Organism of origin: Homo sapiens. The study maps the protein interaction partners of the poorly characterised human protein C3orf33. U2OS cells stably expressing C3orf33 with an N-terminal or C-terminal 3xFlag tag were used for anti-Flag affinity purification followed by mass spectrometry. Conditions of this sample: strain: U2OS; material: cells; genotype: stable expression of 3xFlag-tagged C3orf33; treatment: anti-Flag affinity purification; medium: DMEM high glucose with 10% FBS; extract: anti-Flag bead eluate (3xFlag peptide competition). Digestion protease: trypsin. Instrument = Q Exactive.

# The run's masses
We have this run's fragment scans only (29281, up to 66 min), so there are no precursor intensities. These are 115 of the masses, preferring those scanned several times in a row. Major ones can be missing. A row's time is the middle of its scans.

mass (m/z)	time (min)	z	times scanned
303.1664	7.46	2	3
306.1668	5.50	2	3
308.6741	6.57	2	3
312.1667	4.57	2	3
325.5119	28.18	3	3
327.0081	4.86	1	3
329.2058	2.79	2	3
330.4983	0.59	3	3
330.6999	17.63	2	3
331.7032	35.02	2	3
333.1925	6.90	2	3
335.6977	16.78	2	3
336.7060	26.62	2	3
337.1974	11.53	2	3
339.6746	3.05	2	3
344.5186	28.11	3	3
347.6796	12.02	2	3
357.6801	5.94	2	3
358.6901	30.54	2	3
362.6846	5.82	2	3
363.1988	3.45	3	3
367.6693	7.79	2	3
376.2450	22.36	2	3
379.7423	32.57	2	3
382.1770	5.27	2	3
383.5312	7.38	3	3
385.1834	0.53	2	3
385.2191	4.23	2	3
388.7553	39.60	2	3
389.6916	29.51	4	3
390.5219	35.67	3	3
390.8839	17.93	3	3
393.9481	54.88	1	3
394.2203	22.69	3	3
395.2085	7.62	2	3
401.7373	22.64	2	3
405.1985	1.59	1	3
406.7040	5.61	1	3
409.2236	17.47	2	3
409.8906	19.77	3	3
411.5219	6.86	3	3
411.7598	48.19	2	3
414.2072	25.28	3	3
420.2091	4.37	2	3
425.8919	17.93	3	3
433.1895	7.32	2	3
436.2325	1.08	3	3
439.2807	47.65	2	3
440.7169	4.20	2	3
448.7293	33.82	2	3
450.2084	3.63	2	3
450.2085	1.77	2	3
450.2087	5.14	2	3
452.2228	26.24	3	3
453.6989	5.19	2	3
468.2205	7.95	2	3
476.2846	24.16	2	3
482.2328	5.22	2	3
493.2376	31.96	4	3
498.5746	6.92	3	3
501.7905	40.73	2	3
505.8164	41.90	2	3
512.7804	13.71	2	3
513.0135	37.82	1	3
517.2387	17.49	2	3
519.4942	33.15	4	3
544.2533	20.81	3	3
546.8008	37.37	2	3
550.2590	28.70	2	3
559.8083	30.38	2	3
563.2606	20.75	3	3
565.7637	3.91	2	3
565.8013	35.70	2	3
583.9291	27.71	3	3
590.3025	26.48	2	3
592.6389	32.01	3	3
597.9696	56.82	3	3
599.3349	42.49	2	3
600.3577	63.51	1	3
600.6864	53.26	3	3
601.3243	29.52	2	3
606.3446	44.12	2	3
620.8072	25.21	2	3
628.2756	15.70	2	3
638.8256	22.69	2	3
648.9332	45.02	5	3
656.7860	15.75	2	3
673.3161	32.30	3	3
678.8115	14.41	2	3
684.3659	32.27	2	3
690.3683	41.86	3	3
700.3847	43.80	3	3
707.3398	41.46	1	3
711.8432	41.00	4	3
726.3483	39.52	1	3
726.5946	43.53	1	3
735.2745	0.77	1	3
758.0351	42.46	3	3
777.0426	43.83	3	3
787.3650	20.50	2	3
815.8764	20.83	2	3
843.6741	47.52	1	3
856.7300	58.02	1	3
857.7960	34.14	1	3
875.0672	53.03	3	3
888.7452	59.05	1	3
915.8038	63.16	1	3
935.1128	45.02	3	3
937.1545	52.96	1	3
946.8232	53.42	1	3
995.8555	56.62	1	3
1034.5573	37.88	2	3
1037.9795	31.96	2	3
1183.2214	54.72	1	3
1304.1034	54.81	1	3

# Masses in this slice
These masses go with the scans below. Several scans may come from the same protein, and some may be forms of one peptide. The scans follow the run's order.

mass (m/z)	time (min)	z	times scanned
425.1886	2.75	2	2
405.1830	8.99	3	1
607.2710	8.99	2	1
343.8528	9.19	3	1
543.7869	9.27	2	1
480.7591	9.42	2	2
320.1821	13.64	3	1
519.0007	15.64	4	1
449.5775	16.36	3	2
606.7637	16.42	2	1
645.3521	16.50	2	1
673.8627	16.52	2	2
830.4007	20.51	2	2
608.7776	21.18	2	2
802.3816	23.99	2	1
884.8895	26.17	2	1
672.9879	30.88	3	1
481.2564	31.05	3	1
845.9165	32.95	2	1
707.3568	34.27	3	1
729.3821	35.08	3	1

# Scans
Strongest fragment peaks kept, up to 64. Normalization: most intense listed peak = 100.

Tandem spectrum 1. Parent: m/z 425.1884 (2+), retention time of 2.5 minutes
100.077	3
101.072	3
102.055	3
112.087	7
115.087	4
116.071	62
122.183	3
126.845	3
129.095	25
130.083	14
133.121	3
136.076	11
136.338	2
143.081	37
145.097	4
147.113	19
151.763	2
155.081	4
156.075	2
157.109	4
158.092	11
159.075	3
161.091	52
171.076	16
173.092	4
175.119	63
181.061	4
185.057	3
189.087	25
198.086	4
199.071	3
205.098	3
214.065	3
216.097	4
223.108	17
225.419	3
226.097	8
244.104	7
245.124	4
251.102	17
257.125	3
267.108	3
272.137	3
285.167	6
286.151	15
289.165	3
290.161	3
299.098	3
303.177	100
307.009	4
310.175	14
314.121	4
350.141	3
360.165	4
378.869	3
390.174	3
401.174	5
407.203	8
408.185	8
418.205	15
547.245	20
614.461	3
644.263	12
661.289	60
Sequence: STNEDQR
Est. probability: 99%
Next best: none in contention
From: Angiomotin (AMOT, Q4VCS5)
Ion assignments: 101.072 is imm. Q | 102.055 is imm. E | 112.087 is imm. R-NH3 | 157.109 is y1-H2O | 158.092 is y1-NH3 | 161.091 is a2 | 171.076 is b2-H2O | 175.119 is y1 | 189.087 is b2 | 198.086 is int(TN-H2O) | 216.097 is int(TN) | 285.167 is y2-H2O | 286.151 is y2-NH3 | 303.177 is y2 | 401.174 is y3-NH3 | 418.205 is y3 | 547.245 is y4 | 644.263 is y5-NH3 | 661.289 is y5

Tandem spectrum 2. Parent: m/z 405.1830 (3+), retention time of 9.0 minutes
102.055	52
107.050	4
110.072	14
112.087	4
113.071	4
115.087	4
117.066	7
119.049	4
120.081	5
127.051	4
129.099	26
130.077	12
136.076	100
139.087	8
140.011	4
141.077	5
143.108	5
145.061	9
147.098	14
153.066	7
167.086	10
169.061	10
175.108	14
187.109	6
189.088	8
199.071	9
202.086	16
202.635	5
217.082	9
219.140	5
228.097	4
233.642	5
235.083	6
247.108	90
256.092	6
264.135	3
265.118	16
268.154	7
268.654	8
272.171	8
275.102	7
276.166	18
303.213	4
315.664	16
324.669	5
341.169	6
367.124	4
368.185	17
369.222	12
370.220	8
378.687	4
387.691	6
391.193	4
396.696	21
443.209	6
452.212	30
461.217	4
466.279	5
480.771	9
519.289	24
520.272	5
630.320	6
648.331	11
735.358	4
Sequence: EYEGSEDTRK
Est. probability: 99%
Next best: none in contention
From: Angiomotin (AMOT, Q4VCS5)
Ion assignments: 102.055 is a1 | 112.087 is imm. R-NH3 | 117.066 is int(GS-CO) | 127.051 is int(GS-H2O) | 136.076 is imm. Y | 145.061 is int(GS) | 189.088 is int(SE-CO) | 199.071 is int(SE-H2O) | 202.635 is y3++ | 217.082 is int(SE) | 265.118 is a2 | 275.102 is b2-H2O | 303.213 is y2 | 315.664 is y5-H2O++ | 324.669 is y5++ | 368.185 is y6++ | 387.691 is y7-H2O++ | 396.696 is y7++ | 452.212 is y8-H2O++ | 461.217 is y8++ | 519.289 is y4 | 630.320 is y5-H2O | 648.331 is y5 | 735.358 is y6

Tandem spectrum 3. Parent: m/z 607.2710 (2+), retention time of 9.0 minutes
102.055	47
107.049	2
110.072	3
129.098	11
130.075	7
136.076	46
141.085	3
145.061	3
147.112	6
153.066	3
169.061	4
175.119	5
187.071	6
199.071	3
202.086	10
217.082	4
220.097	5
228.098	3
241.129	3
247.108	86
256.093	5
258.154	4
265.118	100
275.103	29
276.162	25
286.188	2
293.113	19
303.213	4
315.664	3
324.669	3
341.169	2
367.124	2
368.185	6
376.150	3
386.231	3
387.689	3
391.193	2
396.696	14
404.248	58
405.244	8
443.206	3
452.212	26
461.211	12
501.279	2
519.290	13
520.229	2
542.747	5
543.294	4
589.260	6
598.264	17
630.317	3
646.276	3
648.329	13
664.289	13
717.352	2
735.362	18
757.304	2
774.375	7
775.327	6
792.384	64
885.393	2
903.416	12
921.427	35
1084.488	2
The same neutral mass as scan 2, in a different charge state and at about the same time. The peaks in common include scan 2's y2, y4, y5, y5++, y6, y6++ and y7++.
Sequence: EYEGSEDTRK
Est. probability: 99%
Next best: none in contention
From: Angiomotin (AMOT, Q4VCS5)
Ion assignments: 102.055 is a1 | 136.076 is imm. Y | 145.061 is int(GS) | 147.112 is y1 | 169.061 is int(EG-H2O) | 187.071 is int(EG) | 199.071 is int(SE-H2O) | 217.082 is int(SE) | 258.154 is int(TR) | 265.118 is a2 | 275.103 is b2-H2O | 286.188 is y2-NH3 | 293.113 is b2 | 303.213 is y2 | 315.664 is y5-H2O++ | 324.669 is y5++ | 368.185 is y6++ | 387.689 is y7-H2O++ | 396.696 is y7++ | 452.212 is y8-H2O++ | 501.279 is y4-H2O | 519.290 is y4 | 542.747 is y9++ | 598.264 is precursor-H2O++ | 630.317 is y5-H2O | 648.329 is y5 | 717.352 is y6-H2O | 735.362 is y6 | 774.375 is y7-H2O | 792.384 is y7 | 903.416 is y8-H2O | 921.427 is y8 | 1084.488 is y9

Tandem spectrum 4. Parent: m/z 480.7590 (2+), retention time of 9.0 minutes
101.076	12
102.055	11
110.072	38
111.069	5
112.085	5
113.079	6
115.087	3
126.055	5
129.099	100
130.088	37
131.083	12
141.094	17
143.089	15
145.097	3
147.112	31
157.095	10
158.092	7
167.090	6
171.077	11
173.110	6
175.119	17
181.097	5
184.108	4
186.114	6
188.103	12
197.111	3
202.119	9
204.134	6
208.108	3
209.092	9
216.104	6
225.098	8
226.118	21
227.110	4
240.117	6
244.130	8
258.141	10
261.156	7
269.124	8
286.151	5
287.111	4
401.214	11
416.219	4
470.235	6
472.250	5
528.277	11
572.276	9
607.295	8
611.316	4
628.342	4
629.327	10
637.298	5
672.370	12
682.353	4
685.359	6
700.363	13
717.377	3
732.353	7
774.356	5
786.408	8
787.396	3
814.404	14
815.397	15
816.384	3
Sequence: ERLETANK
Est. probability: 99%
Next best: none in contention
From: Angiomotin (AMOT, Q4VCS5)
Ion assignments: 102.055 is a1 | 130.088 is y1-NH3 | 147.112 is y1 | 244.130 is y2-NH3 | 261.156 is y2 | 269.124 is b2-NH3 | 286.151 is b2 | 472.250 is precursor-NH3++ | 528.277 is b4 | 611.316 is b5-H2O | 629.327 is b5 | 672.370 is a6 | 682.353 is b6-H2O | 700.363 is b6 | 786.408 is a7 | 814.404 is b7

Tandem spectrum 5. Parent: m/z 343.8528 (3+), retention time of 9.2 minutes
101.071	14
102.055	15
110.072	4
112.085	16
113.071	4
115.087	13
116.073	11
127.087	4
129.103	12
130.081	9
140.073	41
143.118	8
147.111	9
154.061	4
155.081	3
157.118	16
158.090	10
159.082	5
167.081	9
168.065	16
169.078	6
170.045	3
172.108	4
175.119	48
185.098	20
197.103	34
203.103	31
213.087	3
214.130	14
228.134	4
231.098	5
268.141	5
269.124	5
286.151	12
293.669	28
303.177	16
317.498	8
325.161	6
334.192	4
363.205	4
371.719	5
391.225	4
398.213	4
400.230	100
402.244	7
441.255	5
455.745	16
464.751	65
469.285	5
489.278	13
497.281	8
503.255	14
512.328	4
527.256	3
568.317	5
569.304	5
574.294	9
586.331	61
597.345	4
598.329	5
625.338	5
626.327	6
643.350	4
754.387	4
Sequence: TEGRPSVQR
Est. probability: 99%
Next best: none in contention
From: Angiomotin (AMOT, Q4VCS5)
Ion assignments: 101.071 is imm. Q | 102.055 is imm. E | 158.090 is y1-NH3 | 175.119 is y1 | 203.103 is a2 | 213.087 is b2-H2O | 214.130 is int(GR) | 228.134 is int(VQ) | 231.098 is b2 | 286.151 is y2-NH3 | 293.669 is y5++ | 303.177 is y2 | 363.205 is y6-NH3++ | 371.719 is y6++ | 391.225 is y7-H2O++ | 398.213 is int(GRPS) | 400.230 is y7++ | 402.244 is y3 | 455.745 is y8-H2O++ | 464.751 is y8++ | 489.278 is y4 | 568.317 is y5-H2O | 569.304 is y5-NH3 | 586.331 is y5

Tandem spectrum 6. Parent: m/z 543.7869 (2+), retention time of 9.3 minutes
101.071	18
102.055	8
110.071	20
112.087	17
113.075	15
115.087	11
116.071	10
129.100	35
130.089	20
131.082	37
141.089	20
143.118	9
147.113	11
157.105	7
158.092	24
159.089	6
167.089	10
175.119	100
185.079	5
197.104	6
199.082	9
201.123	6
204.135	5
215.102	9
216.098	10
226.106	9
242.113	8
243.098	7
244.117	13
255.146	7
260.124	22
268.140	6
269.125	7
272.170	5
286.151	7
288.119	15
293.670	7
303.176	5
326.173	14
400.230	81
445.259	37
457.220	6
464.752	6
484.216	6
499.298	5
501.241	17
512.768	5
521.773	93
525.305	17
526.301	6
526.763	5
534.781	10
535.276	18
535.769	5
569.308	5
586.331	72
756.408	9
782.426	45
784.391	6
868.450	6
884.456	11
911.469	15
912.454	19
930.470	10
Relative to scan 5, the neutral mass is about 57.02 Da heavier. Recurring here: that scan's y1, y2, y5, y5++, y7++ and y8++. Moved by the same mass: scan 5's b2 to 288.119.
Sequence: [Carbamidomethyl]-TEGRPSVQR
Est. probability: 60%
Next best: other - 40%
From: Angiomotin (AMOT, Q4VCS5), if the peptide is right
Ion assignments: 101.071 is imm. Q | 102.055 is imm. E | 112.087 is imm. R-NH3 | 131.082 is a1 | 158.092 is y1-NH3 | 175.119 is y1 | 260.124 is a2 | 286.151 is y2-NH3 | 288.119 is b2 | 293.670 is y5++ | 303.176 is y2 | 400.230 is y7++ | 464.752 is y8++ | 484.216 is b4-NH3 | 501.241 is b4 | 534.781 is precursor-H2O++ | 535.276 is precursor-NH3++ | 569.308 is y5-NH3 | 586.331 is y5 | 782.426 is y7-NH3 | 784.391 is b7 | 884.456 is a8 | 911.469 is y8-NH3 | 912.454 is b8

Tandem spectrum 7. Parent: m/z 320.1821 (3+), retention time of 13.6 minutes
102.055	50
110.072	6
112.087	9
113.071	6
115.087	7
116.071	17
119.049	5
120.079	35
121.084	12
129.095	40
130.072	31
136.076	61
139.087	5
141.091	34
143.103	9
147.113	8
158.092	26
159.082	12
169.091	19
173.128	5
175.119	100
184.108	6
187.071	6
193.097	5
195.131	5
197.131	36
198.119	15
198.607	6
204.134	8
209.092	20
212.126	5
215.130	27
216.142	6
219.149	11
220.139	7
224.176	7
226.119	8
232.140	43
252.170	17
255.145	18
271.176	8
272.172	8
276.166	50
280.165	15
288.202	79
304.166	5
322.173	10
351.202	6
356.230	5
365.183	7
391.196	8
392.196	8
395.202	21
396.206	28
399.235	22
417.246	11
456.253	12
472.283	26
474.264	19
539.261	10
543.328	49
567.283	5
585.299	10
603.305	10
Sequence: NKLEGEIR
Est. probability: 99%
Next best: none in contention
From: Angiomotin (AMOT, Q4VCS5) (or a close relative)
Ion assignments: 102.055 is imm. E | 112.087 is imm. R-NH3 | 113.071 is b2-H2O++ | 158.092 is y1-NH3 | 175.119 is y1 | 226.119 is b2-NH3 | 271.176 is y2-NH3 | 288.202 is y2 | 356.230 is b3 | 399.235 is y3-H2O | 417.246 is y3 | 456.253 is y4-H2O | 474.264 is y4 | 585.299 is y5-H2O | 603.305 is y5

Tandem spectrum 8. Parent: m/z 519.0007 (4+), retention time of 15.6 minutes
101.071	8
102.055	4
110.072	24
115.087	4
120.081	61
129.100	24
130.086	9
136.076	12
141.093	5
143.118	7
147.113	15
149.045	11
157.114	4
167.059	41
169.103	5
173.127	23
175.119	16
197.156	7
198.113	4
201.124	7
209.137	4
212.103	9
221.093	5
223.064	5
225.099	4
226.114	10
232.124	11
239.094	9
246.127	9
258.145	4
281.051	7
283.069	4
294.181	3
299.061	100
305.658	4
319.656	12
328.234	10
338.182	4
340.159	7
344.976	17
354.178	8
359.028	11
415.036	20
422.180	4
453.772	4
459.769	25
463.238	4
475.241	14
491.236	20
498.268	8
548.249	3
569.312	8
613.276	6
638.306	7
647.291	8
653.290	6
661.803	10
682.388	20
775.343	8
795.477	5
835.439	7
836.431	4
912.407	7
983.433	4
Sequence: PQQHFLPNQAHQGDHYR
Est. probability: 99%
Next best: none in contention
From: Angiomotin (AMOT, Q4VCS5)
Ion assignments: 101.071 is imm. Q | 110.072 is imm. H | 120.081 is imm. F | 136.076 is imm. Y | 175.119 is y1 | 319.656 is b5++ | 338.182 is y2 | 340.159 is int(PNQ) | 354.178 is b3 | 463.238 is a4 | 475.241 is y3 | 491.236 is b4 | 613.276 is y10++ | 638.306 is b5 | 647.291 is y5 | 653.290 is y11-NH3++ | 661.803 is y11++ | 775.343 is y6 | 912.407 is y7

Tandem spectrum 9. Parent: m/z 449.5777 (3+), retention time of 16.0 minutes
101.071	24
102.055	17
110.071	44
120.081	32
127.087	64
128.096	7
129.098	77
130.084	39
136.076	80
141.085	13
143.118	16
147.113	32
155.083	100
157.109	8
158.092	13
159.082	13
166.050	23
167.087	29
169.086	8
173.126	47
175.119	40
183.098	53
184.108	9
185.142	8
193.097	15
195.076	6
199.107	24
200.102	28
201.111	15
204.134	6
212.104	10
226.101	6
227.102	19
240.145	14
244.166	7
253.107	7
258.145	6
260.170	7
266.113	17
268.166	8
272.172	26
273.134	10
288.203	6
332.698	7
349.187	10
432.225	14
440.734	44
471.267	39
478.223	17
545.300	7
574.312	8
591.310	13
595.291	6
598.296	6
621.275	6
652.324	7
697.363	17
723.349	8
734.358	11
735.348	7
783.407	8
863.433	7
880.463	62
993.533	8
Sequence: AQGPLPNQH[Carbamidomethyl]SLK
Est. probability: 40%
Next best: other - 60%
From: Angiomotin (AMOT, Q4VCS5), if the peptide is right
Ion assignments: 101.071 is imm. Q | 110.071 is imm. H | 130.084 is y1-NH3 | 147.113 is y1 | 200.102 is b2 | 268.166 is int(GPL) | 432.225 is y7-NH3++ | 440.734 is y7++ | 574.312 is y10++ | 621.275 is int(PNQH[Carbamidomethyl]S) | 734.358 is int(PNQH[Carbamidomethyl]SL) | 783.407 is y6 | 863.433 is y7-NH3 | 880.463 is y7 | 993.533 is y8

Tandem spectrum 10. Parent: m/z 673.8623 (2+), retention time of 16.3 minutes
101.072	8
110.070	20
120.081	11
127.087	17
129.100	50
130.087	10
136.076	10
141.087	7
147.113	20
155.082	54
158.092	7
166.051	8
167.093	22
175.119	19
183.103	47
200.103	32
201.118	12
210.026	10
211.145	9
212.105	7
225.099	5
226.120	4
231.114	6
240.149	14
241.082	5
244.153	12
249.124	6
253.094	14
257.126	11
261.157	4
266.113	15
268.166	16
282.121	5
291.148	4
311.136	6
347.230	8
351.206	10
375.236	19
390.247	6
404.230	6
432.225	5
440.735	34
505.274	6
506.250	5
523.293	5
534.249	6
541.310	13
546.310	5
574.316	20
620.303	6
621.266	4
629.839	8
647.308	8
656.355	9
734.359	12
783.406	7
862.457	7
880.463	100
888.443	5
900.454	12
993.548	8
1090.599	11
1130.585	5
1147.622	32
Sequence: AQGPLPNQH[Carbamidomethyl]SLK
Est. probability: 90%
Next best: none in contention
From: Angiomotin (AMOT, Q4VCS5)
Ion assignments: 101.072 is imm. Q | 110.070 is imm. H | 127.087 is int(GP-CO) | 130.087 is y1-NH3 | 147.113 is y1 | 155.082 is int(GP) | 200.103 is b2 | 211.145 is int(PL) | 212.105 is int(PN) | 257.126 is b3 | 268.166 is int(GPL) | 282.121 is int(H[Carbamidomethyl]S) | 347.230 is y3 | 432.225 is y7-NH3++ | 440.735 is y7++ | 523.293 is y4-H2O | 541.310 is y4 | 546.310 is b6-H2O | 574.316 is y10++ | 734.359 is int(PNQH[Carbamidomethyl]SL) | 783.406 is y6 | 862.457 is y7-H2O | 880.463 is y7 | 993.548 is y8 | 1090.599 is y9 | 1130.585 is y10-NH3 | 1147.622 is y10

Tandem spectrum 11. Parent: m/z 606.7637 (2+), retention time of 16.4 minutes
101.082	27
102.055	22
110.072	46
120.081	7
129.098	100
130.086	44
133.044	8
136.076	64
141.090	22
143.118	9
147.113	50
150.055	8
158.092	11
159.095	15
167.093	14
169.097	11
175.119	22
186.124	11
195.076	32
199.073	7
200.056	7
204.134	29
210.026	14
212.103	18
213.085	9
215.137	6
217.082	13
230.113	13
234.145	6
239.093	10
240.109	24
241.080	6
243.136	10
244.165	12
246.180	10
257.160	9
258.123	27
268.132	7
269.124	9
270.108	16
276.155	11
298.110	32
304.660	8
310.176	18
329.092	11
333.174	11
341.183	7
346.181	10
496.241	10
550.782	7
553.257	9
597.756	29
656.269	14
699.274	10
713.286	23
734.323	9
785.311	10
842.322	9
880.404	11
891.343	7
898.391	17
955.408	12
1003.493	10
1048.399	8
Sequence: QELEGC[Carbamidomethyl]YE[Carbamidomethyl]K
Est. probability: 75%
Next best: other - 25%
From: Angiomotin (AMOT, Q4VCS5), if the peptide is right
Ion assignments: 102.055 is imm. E | 130.086 is y1-NH3 | 133.044 is imm. C(cam) | 136.076 is imm. Y | 147.113 is y1 | 230.113 is a2 | 241.080 is b2-NH3 | 333.174 is y2 | 496.241 is y3 | 597.756 is precursor-H2O++ | 656.269 is y4 | 699.274 is b6-H2O | 713.286 is y5 | 842.322 is y6 | 955.408 is y7 | 1048.399 is b8-H2O

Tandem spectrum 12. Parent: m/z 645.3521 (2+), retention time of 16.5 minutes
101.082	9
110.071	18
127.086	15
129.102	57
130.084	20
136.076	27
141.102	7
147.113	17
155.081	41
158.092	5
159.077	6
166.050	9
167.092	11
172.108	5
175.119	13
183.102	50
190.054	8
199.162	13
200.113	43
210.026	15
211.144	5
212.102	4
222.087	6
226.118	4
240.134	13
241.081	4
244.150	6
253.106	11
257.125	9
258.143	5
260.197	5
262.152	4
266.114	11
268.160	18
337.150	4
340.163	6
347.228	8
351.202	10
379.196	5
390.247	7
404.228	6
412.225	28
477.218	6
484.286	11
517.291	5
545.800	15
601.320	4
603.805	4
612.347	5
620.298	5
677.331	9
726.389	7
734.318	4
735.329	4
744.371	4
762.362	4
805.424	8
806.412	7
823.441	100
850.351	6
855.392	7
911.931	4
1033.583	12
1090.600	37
Compared with scan 10, this peptide measures about 57.02 Da lighter. The peaks in common include scan 10's b3, y1 and y3. Shifted by that mass, divided by the ion's charge: scan 10's y4 to 484.286, y6 to 726.389, y7 to 823.441, y7++ to 412.225, y9 to 1033.583.
Sequence: AQGPLPNQHSLK
Est. probability: 99%
Next best: none in contention
From: Angiomotin (AMOT, Q4VCS5)
Ion assignments: 110.071 is imm. H | 129.102 is y1-H2O | 130.084 is y1-NH3 | 147.113 is y1 | 172.108 is a2 | 257.125 is b3 | 260.197 is y2 | 337.150 is b4-NH3 | 340.163 is int(PNQ) | 347.228 is y3 | 412.225 is y7++ | 477.218 is int(PNQH) | 484.286 is y4 | 517.291 is y9++ | 545.800 is y10++ | 601.320 is y11-NH3++ | 612.347 is y5 | 726.389 is y6 | 805.424 is y7-H2O | 806.412 is b8 | 823.441 is y7 | 1033.583 is y9 | 1090.600 is y10

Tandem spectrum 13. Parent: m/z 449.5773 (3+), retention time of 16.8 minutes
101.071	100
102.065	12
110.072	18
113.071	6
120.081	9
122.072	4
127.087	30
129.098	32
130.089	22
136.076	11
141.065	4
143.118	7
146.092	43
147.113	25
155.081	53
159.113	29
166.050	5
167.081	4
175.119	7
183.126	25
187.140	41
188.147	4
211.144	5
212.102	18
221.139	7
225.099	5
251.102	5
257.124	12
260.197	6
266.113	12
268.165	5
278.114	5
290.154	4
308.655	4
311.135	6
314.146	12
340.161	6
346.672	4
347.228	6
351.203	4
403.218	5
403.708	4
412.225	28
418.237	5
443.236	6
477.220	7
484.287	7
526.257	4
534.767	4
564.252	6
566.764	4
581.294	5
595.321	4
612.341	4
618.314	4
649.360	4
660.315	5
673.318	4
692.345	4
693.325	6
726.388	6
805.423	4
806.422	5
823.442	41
Against scan 12, the neutral mass is about 57.02 Da heavier. Shared peaks include that scan's y1, y2, y3, y4, y5, y6, y7 and y7++. Moved by the same mass: that scan's b3 to 314.146.
Sequence: [Carbamidomethyl]-AQGPLPNQHSLK
Est. probability: 75%
Next best: other - 25%
From: Angiomotin (AMOT, Q4VCS5), if the peptide is right
Ion assignments: 101.071 is a1 | 110.072 is imm. H | 147.113 is y1 | 257.124 is b2 | 260.197 is y2 | 268.165 is int(GPL) | 314.146 is b3 | 340.161 is int(PNQ) | 347.228 is y3 | 403.218 is y7-H2O++ | 403.708 is y7-NH3++ | 412.225 is y7++ | 477.220 is int(PNQH) | 484.287 is y4 | 564.252 is int(PNQHS) | 595.321 is y5-NH3 | 612.341 is y5 | 726.388 is y6 | 805.423 is y7-H2O | 806.422 is y7-NH3 | 823.442 is y7

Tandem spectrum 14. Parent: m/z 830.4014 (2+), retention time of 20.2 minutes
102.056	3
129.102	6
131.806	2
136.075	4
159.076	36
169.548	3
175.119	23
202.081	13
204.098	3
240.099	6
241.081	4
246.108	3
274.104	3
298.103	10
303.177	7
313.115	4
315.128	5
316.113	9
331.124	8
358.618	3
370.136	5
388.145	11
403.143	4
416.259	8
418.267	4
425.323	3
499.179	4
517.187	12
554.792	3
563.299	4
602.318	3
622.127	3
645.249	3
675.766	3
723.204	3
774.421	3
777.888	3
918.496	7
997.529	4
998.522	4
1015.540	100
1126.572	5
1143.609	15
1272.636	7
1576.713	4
Sequence: NSE[Carbamidomethyl]EQPSGGTTVLQR
Est. probability: 65%
Next best: [Carbamidomethyl]-NSEEQPSGGTTVLQR - 5%; other - 30%
Localization is not certain.
From: Angiomotin (AMOT, Q4VCS5), if the peptide is right
Ion assignments (top candidate): 102.056 is imm. E | 159.076 is int(GT) | 175.119 is y1 | 202.081 is b2 | 246.108 is int(SE[Carbamidomethyl]-CO) | 274.104 is int(SE[Carbamidomethyl]) | 298.103 is int(E[Carbamidomethyl]E-H2O) | 303.177 is y2 | 316.113 is int(E[Carbamidomethyl]E) | 370.136 is b3-H2O | 388.145 is b3 | 403.143 is int(SE[Carbamidomethyl]E) | 416.259 is y3 | 499.179 is b4-H2O | 517.187 is b4 | 563.299 is y11-H2O++ | 645.249 is b5 | 918.496 is y9 | 997.529 is y10-H2O | 998.522 is y10-NH3 | 1015.540 is y10 | 1126.572 is y11-NH3 | 1143.609 is y11

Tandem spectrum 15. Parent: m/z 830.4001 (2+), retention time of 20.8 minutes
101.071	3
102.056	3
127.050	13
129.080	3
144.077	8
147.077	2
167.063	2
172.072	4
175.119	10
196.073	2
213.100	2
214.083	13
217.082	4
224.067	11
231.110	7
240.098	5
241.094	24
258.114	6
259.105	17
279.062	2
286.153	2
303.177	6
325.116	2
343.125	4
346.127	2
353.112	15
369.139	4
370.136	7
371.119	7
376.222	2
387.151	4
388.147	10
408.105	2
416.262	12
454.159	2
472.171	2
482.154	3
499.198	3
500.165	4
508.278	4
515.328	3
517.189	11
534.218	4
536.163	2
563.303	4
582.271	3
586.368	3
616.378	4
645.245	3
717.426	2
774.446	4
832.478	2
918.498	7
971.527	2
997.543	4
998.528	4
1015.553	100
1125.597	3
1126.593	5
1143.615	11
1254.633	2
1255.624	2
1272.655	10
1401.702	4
Sequence: [Carbamidomethyl]-NSEEQPSGGTTVLQR
Est. probability: 90%
Next best: none in contention
From: Angiomotin (AMOT, Q4VCS5)
Ion assignments: 101.071 is imm. Q | 102.056 is imm. E | 144.077 is a1 | 172.072 is b1 | 175.119 is y1 | 217.082 is int(SE) | 231.110 is a2 | 241.094 is b2-H2O | 259.105 is b2 | 286.153 is y2-NH3 | 303.177 is y2 | 346.127 is int(SEE) | 369.139 is int(EEQ-H2O) | 370.136 is b3-H2O | 371.119 is b3-NH3 | 387.151 is int(EEQ) | 388.147 is b3 | 416.262 is y3 | 500.165 is b4-NH3 | 508.278 is y10++ | 515.328 is y4 | 517.189 is b4 | 563.303 is y11-H2O++ | 616.378 is y5 | 645.245 is b5 | 717.426 is y6 | 774.446 is y7 | 918.498 is y9 | 997.543 is y10-H2O | 998.528 is y10-NH3 | 1015.553 is y10 | 1125.597 is y11-H2O | 1126.593 is y11-NH3 | 1143.615 is y11 | 1254.633 is y12-H2O | 1255.624 is y12-NH3 | 1272.655 is y12 | 1401.702 is y13

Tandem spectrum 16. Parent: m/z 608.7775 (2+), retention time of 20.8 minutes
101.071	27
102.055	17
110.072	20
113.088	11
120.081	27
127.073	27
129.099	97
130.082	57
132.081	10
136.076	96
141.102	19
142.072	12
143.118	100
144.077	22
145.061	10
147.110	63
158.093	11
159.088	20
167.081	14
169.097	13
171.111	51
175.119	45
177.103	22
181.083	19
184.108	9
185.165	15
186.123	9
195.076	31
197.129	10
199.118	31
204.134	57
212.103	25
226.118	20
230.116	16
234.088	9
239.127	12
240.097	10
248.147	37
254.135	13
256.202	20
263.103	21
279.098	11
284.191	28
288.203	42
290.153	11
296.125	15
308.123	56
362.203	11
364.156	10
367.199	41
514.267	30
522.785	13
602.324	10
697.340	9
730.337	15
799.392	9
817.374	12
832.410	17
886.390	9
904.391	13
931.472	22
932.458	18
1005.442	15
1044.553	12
Sequence: no confident match

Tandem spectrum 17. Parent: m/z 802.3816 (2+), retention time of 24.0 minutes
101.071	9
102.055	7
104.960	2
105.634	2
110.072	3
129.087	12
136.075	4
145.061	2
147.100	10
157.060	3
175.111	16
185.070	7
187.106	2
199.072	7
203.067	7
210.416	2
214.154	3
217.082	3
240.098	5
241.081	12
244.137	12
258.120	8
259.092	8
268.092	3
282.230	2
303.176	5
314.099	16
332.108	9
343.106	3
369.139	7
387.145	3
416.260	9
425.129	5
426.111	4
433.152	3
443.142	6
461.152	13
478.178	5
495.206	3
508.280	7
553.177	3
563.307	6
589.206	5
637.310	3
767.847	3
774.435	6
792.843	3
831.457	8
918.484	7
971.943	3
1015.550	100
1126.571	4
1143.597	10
Compared with scan 15, this peptide measures about 56.04 Da lighter. The peaks in common include scan 15's y2, y3, y7, y9, y10, y10++ and y11. Shifted by that mass: scan 15's b2 to 203.067, b3 to 332.108, b4 to 461.152, b5 to 589.206.
Sequence: N[Deamidated]SEEQPSGGTTVLQR
Est. probability: 98%
Next best: none in contention
From: Angiomotin (AMOT, Q4VCS5)
Ion assignments: 101.071 is imm. Q | 102.055 is imm. E | 145.061 is int(SG) | 199.072 is int(SE-H2O) | 203.067 is b2 | 217.082 is int(SE) | 241.081 is int(EE-H2O) | 259.092 is int(EE) | 303.176 is y2 | 314.099 is b3-H2O | 332.108 is b3 | 416.260 is y3 | 433.152 is a4 | 443.142 is b4-H2O | 461.152 is b4 | 508.280 is y10++ | 563.307 is y11-H2O++ | 589.206 is b5 | 774.435 is y7 | 831.457 is y8 | 918.484 is y9 | 1015.550 is y10 | 1126.571 is y11-NH3 | 1143.597 is y11

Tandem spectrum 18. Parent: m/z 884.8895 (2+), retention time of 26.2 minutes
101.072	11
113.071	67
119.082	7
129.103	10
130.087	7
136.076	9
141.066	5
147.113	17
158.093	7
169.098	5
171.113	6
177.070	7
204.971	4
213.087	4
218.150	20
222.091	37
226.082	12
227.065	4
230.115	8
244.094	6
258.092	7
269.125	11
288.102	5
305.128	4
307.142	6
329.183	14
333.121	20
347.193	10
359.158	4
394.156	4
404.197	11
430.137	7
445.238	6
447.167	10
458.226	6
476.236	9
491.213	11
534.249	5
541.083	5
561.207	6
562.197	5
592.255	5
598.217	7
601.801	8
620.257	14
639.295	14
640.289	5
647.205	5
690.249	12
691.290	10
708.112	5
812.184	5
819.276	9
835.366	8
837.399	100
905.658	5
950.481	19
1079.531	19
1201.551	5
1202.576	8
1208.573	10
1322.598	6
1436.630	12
Sequence: [Carbamidomethyl]-M[Oxidation]QNNEELPTYEEAK
Est. probability: 70%
Next best: other - 30%
From: Angiomotin (AMOT, Q4VCS5), if the peptide is right
Ion assignments: 101.072 is imm. Q | 129.103 is y1-H2O | 130.087 is y1-NH3 | 136.076 is imm. Y | 147.113 is y1 | 177.070 is a1 | 218.150 is y2 | 226.082 is int(NE-H2O) | 244.094 is int(NE) | 269.125 is b2-CH4SO | 305.128 is a2 | 329.183 is y3-H2O | 333.121 is b2 | 347.193 is y3 | 430.137 is b3-NH3 | 447.167 is b3 | 458.226 is y4-H2O | 476.236 is y4 | 491.213 is int(PTYE) | 561.207 is b4 | 620.257 is int(PTYEE) | 639.295 is y5 | 690.249 is b5 | 691.290 is int(PTYEEA) | 837.399 is y7 | 950.481 is y8 | 1079.531 is y9 | 1208.573 is y10 | 1322.598 is y11 | 1436.630 is y12

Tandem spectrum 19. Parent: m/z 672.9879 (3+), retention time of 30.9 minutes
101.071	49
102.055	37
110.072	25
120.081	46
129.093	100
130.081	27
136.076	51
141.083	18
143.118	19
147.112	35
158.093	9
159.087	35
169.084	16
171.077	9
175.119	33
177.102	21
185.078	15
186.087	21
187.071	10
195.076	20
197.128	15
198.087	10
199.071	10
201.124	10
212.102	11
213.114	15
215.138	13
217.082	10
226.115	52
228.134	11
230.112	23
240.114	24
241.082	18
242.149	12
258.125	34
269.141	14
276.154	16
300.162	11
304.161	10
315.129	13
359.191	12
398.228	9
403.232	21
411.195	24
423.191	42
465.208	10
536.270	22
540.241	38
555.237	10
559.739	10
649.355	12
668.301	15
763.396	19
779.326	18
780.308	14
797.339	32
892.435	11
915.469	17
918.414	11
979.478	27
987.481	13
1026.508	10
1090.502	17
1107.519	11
Sequence: QEPQGQEIQSENLIM[Oxidation]EK
Est. probability: 99%
Next best: none in contention
From: Angiomotin (AMOT, Q4VCS5)
Ion assignments: 101.071 is a1 | 102.055 is imm. E | 147.112 is y1 | 212.102 is y3++ | 230.112 is a2 | 241.082 is b2-NH3 | 276.154 is y2 | 315.129 is int(GQE) | 359.191 is y3-CH4SO | 411.195 is int(PQGQ) | 423.191 is y3 | 465.208 is b4-H2O | 536.270 is y4 | 540.241 is b5 | 649.355 is y5 | 668.301 is b6 | 763.396 is y6 | 779.326 is b7-H2O | 780.308 is b7-NH3 | 797.339 is b7 | 892.435 is y7 | 915.469 is y8-CH4SO | 979.478 is y8 | 1090.502 is y9-NH3 | 1107.519 is y9

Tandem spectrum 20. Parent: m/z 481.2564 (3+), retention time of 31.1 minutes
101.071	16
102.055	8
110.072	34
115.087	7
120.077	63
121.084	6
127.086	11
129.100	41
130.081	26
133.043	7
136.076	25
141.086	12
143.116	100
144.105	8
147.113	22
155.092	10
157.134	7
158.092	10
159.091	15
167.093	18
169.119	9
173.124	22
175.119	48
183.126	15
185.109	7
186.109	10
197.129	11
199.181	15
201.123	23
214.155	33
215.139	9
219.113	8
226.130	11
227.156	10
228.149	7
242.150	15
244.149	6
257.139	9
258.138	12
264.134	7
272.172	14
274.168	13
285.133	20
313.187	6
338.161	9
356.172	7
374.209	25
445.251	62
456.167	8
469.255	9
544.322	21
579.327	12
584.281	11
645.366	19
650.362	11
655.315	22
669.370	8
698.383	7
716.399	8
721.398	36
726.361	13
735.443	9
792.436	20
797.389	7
Sequence: HFALDAAATVAAQR
Est. probability: 99%
Next best: none in contention
From: Angiomotin (AMOT, Q4VCS5)
Ion assignments: 101.071 is imm. Q | 110.072 is imm. H | 158.092 is y1-NH3 | 175.119 is y1 | 226.130 is b4-H2O++ | 242.150 is int(VAA) | 257.139 is a2 | 285.133 is b2 | 338.161 is b3-H2O | 356.172 is b3 | 374.209 is y3 | 445.251 is y4 | 469.255 is b4 | 544.322 is y5 | 579.327 is y12++ | 584.281 is b5 | 645.366 is y6 | 655.315 is b6 | 698.383 is y7-H2O | 716.399 is y7 | 726.361 is b7 | 797.389 is b8

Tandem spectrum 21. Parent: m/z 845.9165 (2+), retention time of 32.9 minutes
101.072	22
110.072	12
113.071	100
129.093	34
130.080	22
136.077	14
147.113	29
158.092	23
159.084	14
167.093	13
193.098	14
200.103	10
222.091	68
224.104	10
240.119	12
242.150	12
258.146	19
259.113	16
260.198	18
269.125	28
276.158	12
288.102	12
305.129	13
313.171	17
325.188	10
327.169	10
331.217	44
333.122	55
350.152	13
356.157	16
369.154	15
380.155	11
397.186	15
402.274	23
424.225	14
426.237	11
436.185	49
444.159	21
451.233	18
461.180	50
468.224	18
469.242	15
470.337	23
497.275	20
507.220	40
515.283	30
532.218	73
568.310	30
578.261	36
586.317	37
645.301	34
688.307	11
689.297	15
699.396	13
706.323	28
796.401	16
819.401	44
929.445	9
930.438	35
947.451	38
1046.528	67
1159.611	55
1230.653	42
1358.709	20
Sequence: [Carbamidomethyl]-M[Oxidation]QQALVQLQAAC[Carbamidomethyl]EK
Est. probability: 70%
Next best: other - 30%
From: Angiomotin (AMOT, Q4VCS5), if the peptide is right
Ion assignments: 101.072 is imm. Q | 147.113 is y1 | 200.103 is int(QA) | 242.150 is int(QL) | 258.146 is y2-H2O | 269.125 is b2-CH4SO | 276.158 is y2 | 305.129 is a2 | 333.122 is b2 | 436.185 is y3 | 444.159 is b3-NH3 | 461.180 is b3 | 507.220 is y4 | 532.218 is b4 | 578.261 is y5 | 645.301 is b5 | 688.307 is y6-H2O | 689.297 is y6-NH3 | 706.323 is y6 | 819.401 is y7 | 929.445 is y8-H2O | 930.438 is y8-NH3 | 947.451 is y8 | 1046.528 is y9 | 1159.611 is y10 | 1230.653 is y11 | 1358.709 is y12

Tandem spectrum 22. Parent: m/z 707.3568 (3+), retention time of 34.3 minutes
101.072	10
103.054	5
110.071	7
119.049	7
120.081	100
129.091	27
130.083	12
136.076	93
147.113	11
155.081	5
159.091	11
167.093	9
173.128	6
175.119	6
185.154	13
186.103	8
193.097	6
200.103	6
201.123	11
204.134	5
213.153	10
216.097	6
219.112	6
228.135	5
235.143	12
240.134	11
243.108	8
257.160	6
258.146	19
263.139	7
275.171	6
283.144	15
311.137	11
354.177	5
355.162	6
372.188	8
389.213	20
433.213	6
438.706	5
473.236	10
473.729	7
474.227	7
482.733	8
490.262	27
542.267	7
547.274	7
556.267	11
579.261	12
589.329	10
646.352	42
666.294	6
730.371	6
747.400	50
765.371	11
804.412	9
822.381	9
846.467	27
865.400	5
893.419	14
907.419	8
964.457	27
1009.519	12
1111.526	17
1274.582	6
Sequence: [Carbamidomethyl]-GQQHASVGAAFYVTGVTNQK
Est. probability: 40%
Next best: GQQH[Carbamidomethyl]ASVGAAFYVTGVTNQK - 20%; other - 40%
Localization is not certain.
From: Angiomotin (AMOT, Q4VCS5), if the peptide is right
Ion assignments (top candidate): 101.072 is imm. Q | 110.071 is imm. H | 120.081 is imm. F | 136.076 is imm. Y | 147.113 is y1 | 173.128 is int(VT-CO) | 200.103 is int(GAA) | 201.123 is int(VT) | 216.097 is int(TN) | 219.112 is int(AF) | 228.135 is int(VGA) | 235.143 is int(YV-CO) | 243.108 is b2 | 257.160 is y2-H2O | 258.146 is y2-NH3 | 263.139 is int(YV) | 275.171 is y2 | 283.144 is int(FY-CO) | 311.137 is int(FY) | 372.188 is y3-NH3 | 389.213 is y3 | 438.706 is b9-NH3++ | 473.236 is y4-NH3 | 473.729 is b10-H2O++ | 474.227 is b10-H2O++ isotope | 482.733 is b10++ | 490.262 is y4 | 556.267 is b11++ | 579.261 is b5 | 589.329 is y5 | 646.352 is y6 | 666.294 is b6 | 730.371 is y7-NH3 | 747.400 is y7 | 765.371 is b7 | 822.381 is b8 | 846.467 is y8 | 893.419 is b9 | 964.457 is b10 | 1009.519 is y9 | 1111.526 is b11 | 1274.582 is b12

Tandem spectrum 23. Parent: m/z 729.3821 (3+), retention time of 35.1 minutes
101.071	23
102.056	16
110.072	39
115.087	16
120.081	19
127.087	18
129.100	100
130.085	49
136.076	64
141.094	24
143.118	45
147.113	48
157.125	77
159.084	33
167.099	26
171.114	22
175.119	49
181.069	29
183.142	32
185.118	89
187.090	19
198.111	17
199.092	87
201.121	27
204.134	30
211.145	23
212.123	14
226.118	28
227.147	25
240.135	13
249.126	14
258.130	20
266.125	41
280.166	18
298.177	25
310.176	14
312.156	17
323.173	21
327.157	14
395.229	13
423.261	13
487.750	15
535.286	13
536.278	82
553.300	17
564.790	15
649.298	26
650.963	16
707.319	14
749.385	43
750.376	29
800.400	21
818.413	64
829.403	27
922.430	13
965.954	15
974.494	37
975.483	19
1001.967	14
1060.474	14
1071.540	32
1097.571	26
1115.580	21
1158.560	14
Sequence: AH[Carbamidomethyl]PPVTSAPLSPPQPNDLYK
Est. probability: 30%
Next best: [Carbamidomethyl]-AHPPVTSAPLSPPQPNDLYK - 5%; other - 65%
Localization is not certain.
From: Angiomotin (AMOT, Q4VCS5), if the peptide is right
Ion assignments (top candidate): 101.071 is imm. Q | 110.072 is imm. H | 130.085 is y1-NH3 | 136.076 is imm. Y | 147.113 is y1 | 266.125 is b2 | 280.166 is int(PVT-H2O) | 298.177 is int(PVT) | 310.176 is y2 | 323.173 is int(PPQ) | 395.229 is int(PPVT) | 423.261 is y3 | 487.750 is y8++ | 536.278 is y9++ | 553.300 is int(PPVTSA) | 649.298 is int(PPQPND) | 749.385 is y6 | 800.400 is b8-H2O | 818.413 is b8 | 974.494 is y8 | 1071.540 is y9 | 1097.571 is b11-H2O | 1115.580 is b11

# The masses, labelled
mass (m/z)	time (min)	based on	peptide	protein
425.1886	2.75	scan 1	STNEDQR	AMOT
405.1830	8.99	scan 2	EYEGSEDTRK	AMOT
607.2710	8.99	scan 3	EYEGSEDTRK	AMOT
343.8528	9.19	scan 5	TEGRPSVQR	AMOT
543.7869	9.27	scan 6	[Carbamidomethyl]-TEGRPSVQR (uncertain)	AMOT, if the peptide is right
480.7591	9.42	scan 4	ERLETANK	AMOT
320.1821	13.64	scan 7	NKLEGEIR	AMOT (or a close relative)
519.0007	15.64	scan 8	PQQHFLPNQAHQGDHYR	AMOT
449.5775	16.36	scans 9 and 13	[Carbamidomethyl]-AQGPLPNQHSLK (uncertain)	AMOT, if the peptide is right
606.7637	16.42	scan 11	QELEGC[Carbamidomethyl]YE[Carbamidomethyl]K (uncertain)	AMOT, if the peptide is right
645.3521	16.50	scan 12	AQGPLPNQHSLK	AMOT
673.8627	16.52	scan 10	AQGPLPNQH[Carbamidomethyl]SLK	AMOT
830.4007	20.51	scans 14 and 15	[Carbamidomethyl]-NSEEQPSGGTTVLQR	AMOT
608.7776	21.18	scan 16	unknown	-
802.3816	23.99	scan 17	N[Deamidated]SEEQPSGGTTVLQR	AMOT
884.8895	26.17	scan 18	[Carbamidomethyl]-M[Oxidation]QNNEELPTYEEAK (uncertain)	AMOT, if the peptide is right
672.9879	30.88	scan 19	QEPQGQEIQSENLIM[Oxidation]EK	AMOT
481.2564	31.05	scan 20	HFALDAAATVAAQR	AMOT
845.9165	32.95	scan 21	[Carbamidomethyl]-M[Oxidation]QQALVQLQAAC[Carbamidomethyl]EK (uncertain)	AMOT, if the peptide is right
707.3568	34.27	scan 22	[Carbamidomethyl]-GQQHASVGAAFYVTGVTNQK (only a guess)	AMOT, if the peptide is right
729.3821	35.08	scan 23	AH[Carbamidomethyl]PPVTSAPLSPPQPNDLYK (only a guess)	AMOT, if the peptide is right

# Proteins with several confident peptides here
- Scans 1, 2, 3, 4, 5, 7, 8, 10, 12, 15, 17, 19 and 20: 10 peptides of Angiomotin (AMOT, Q4VCS5). These scans cover residues 3-17, 78-94, 143-151, 220-231, 352-368, 495-502, 513-520, 526-535, 563-569 and 693-706 of its 1084 residues. 1 of the peptides could also come from a close relative. Scans 6, 9, 11, 13, 14, 18, 21, 22 and 23 may belong here too.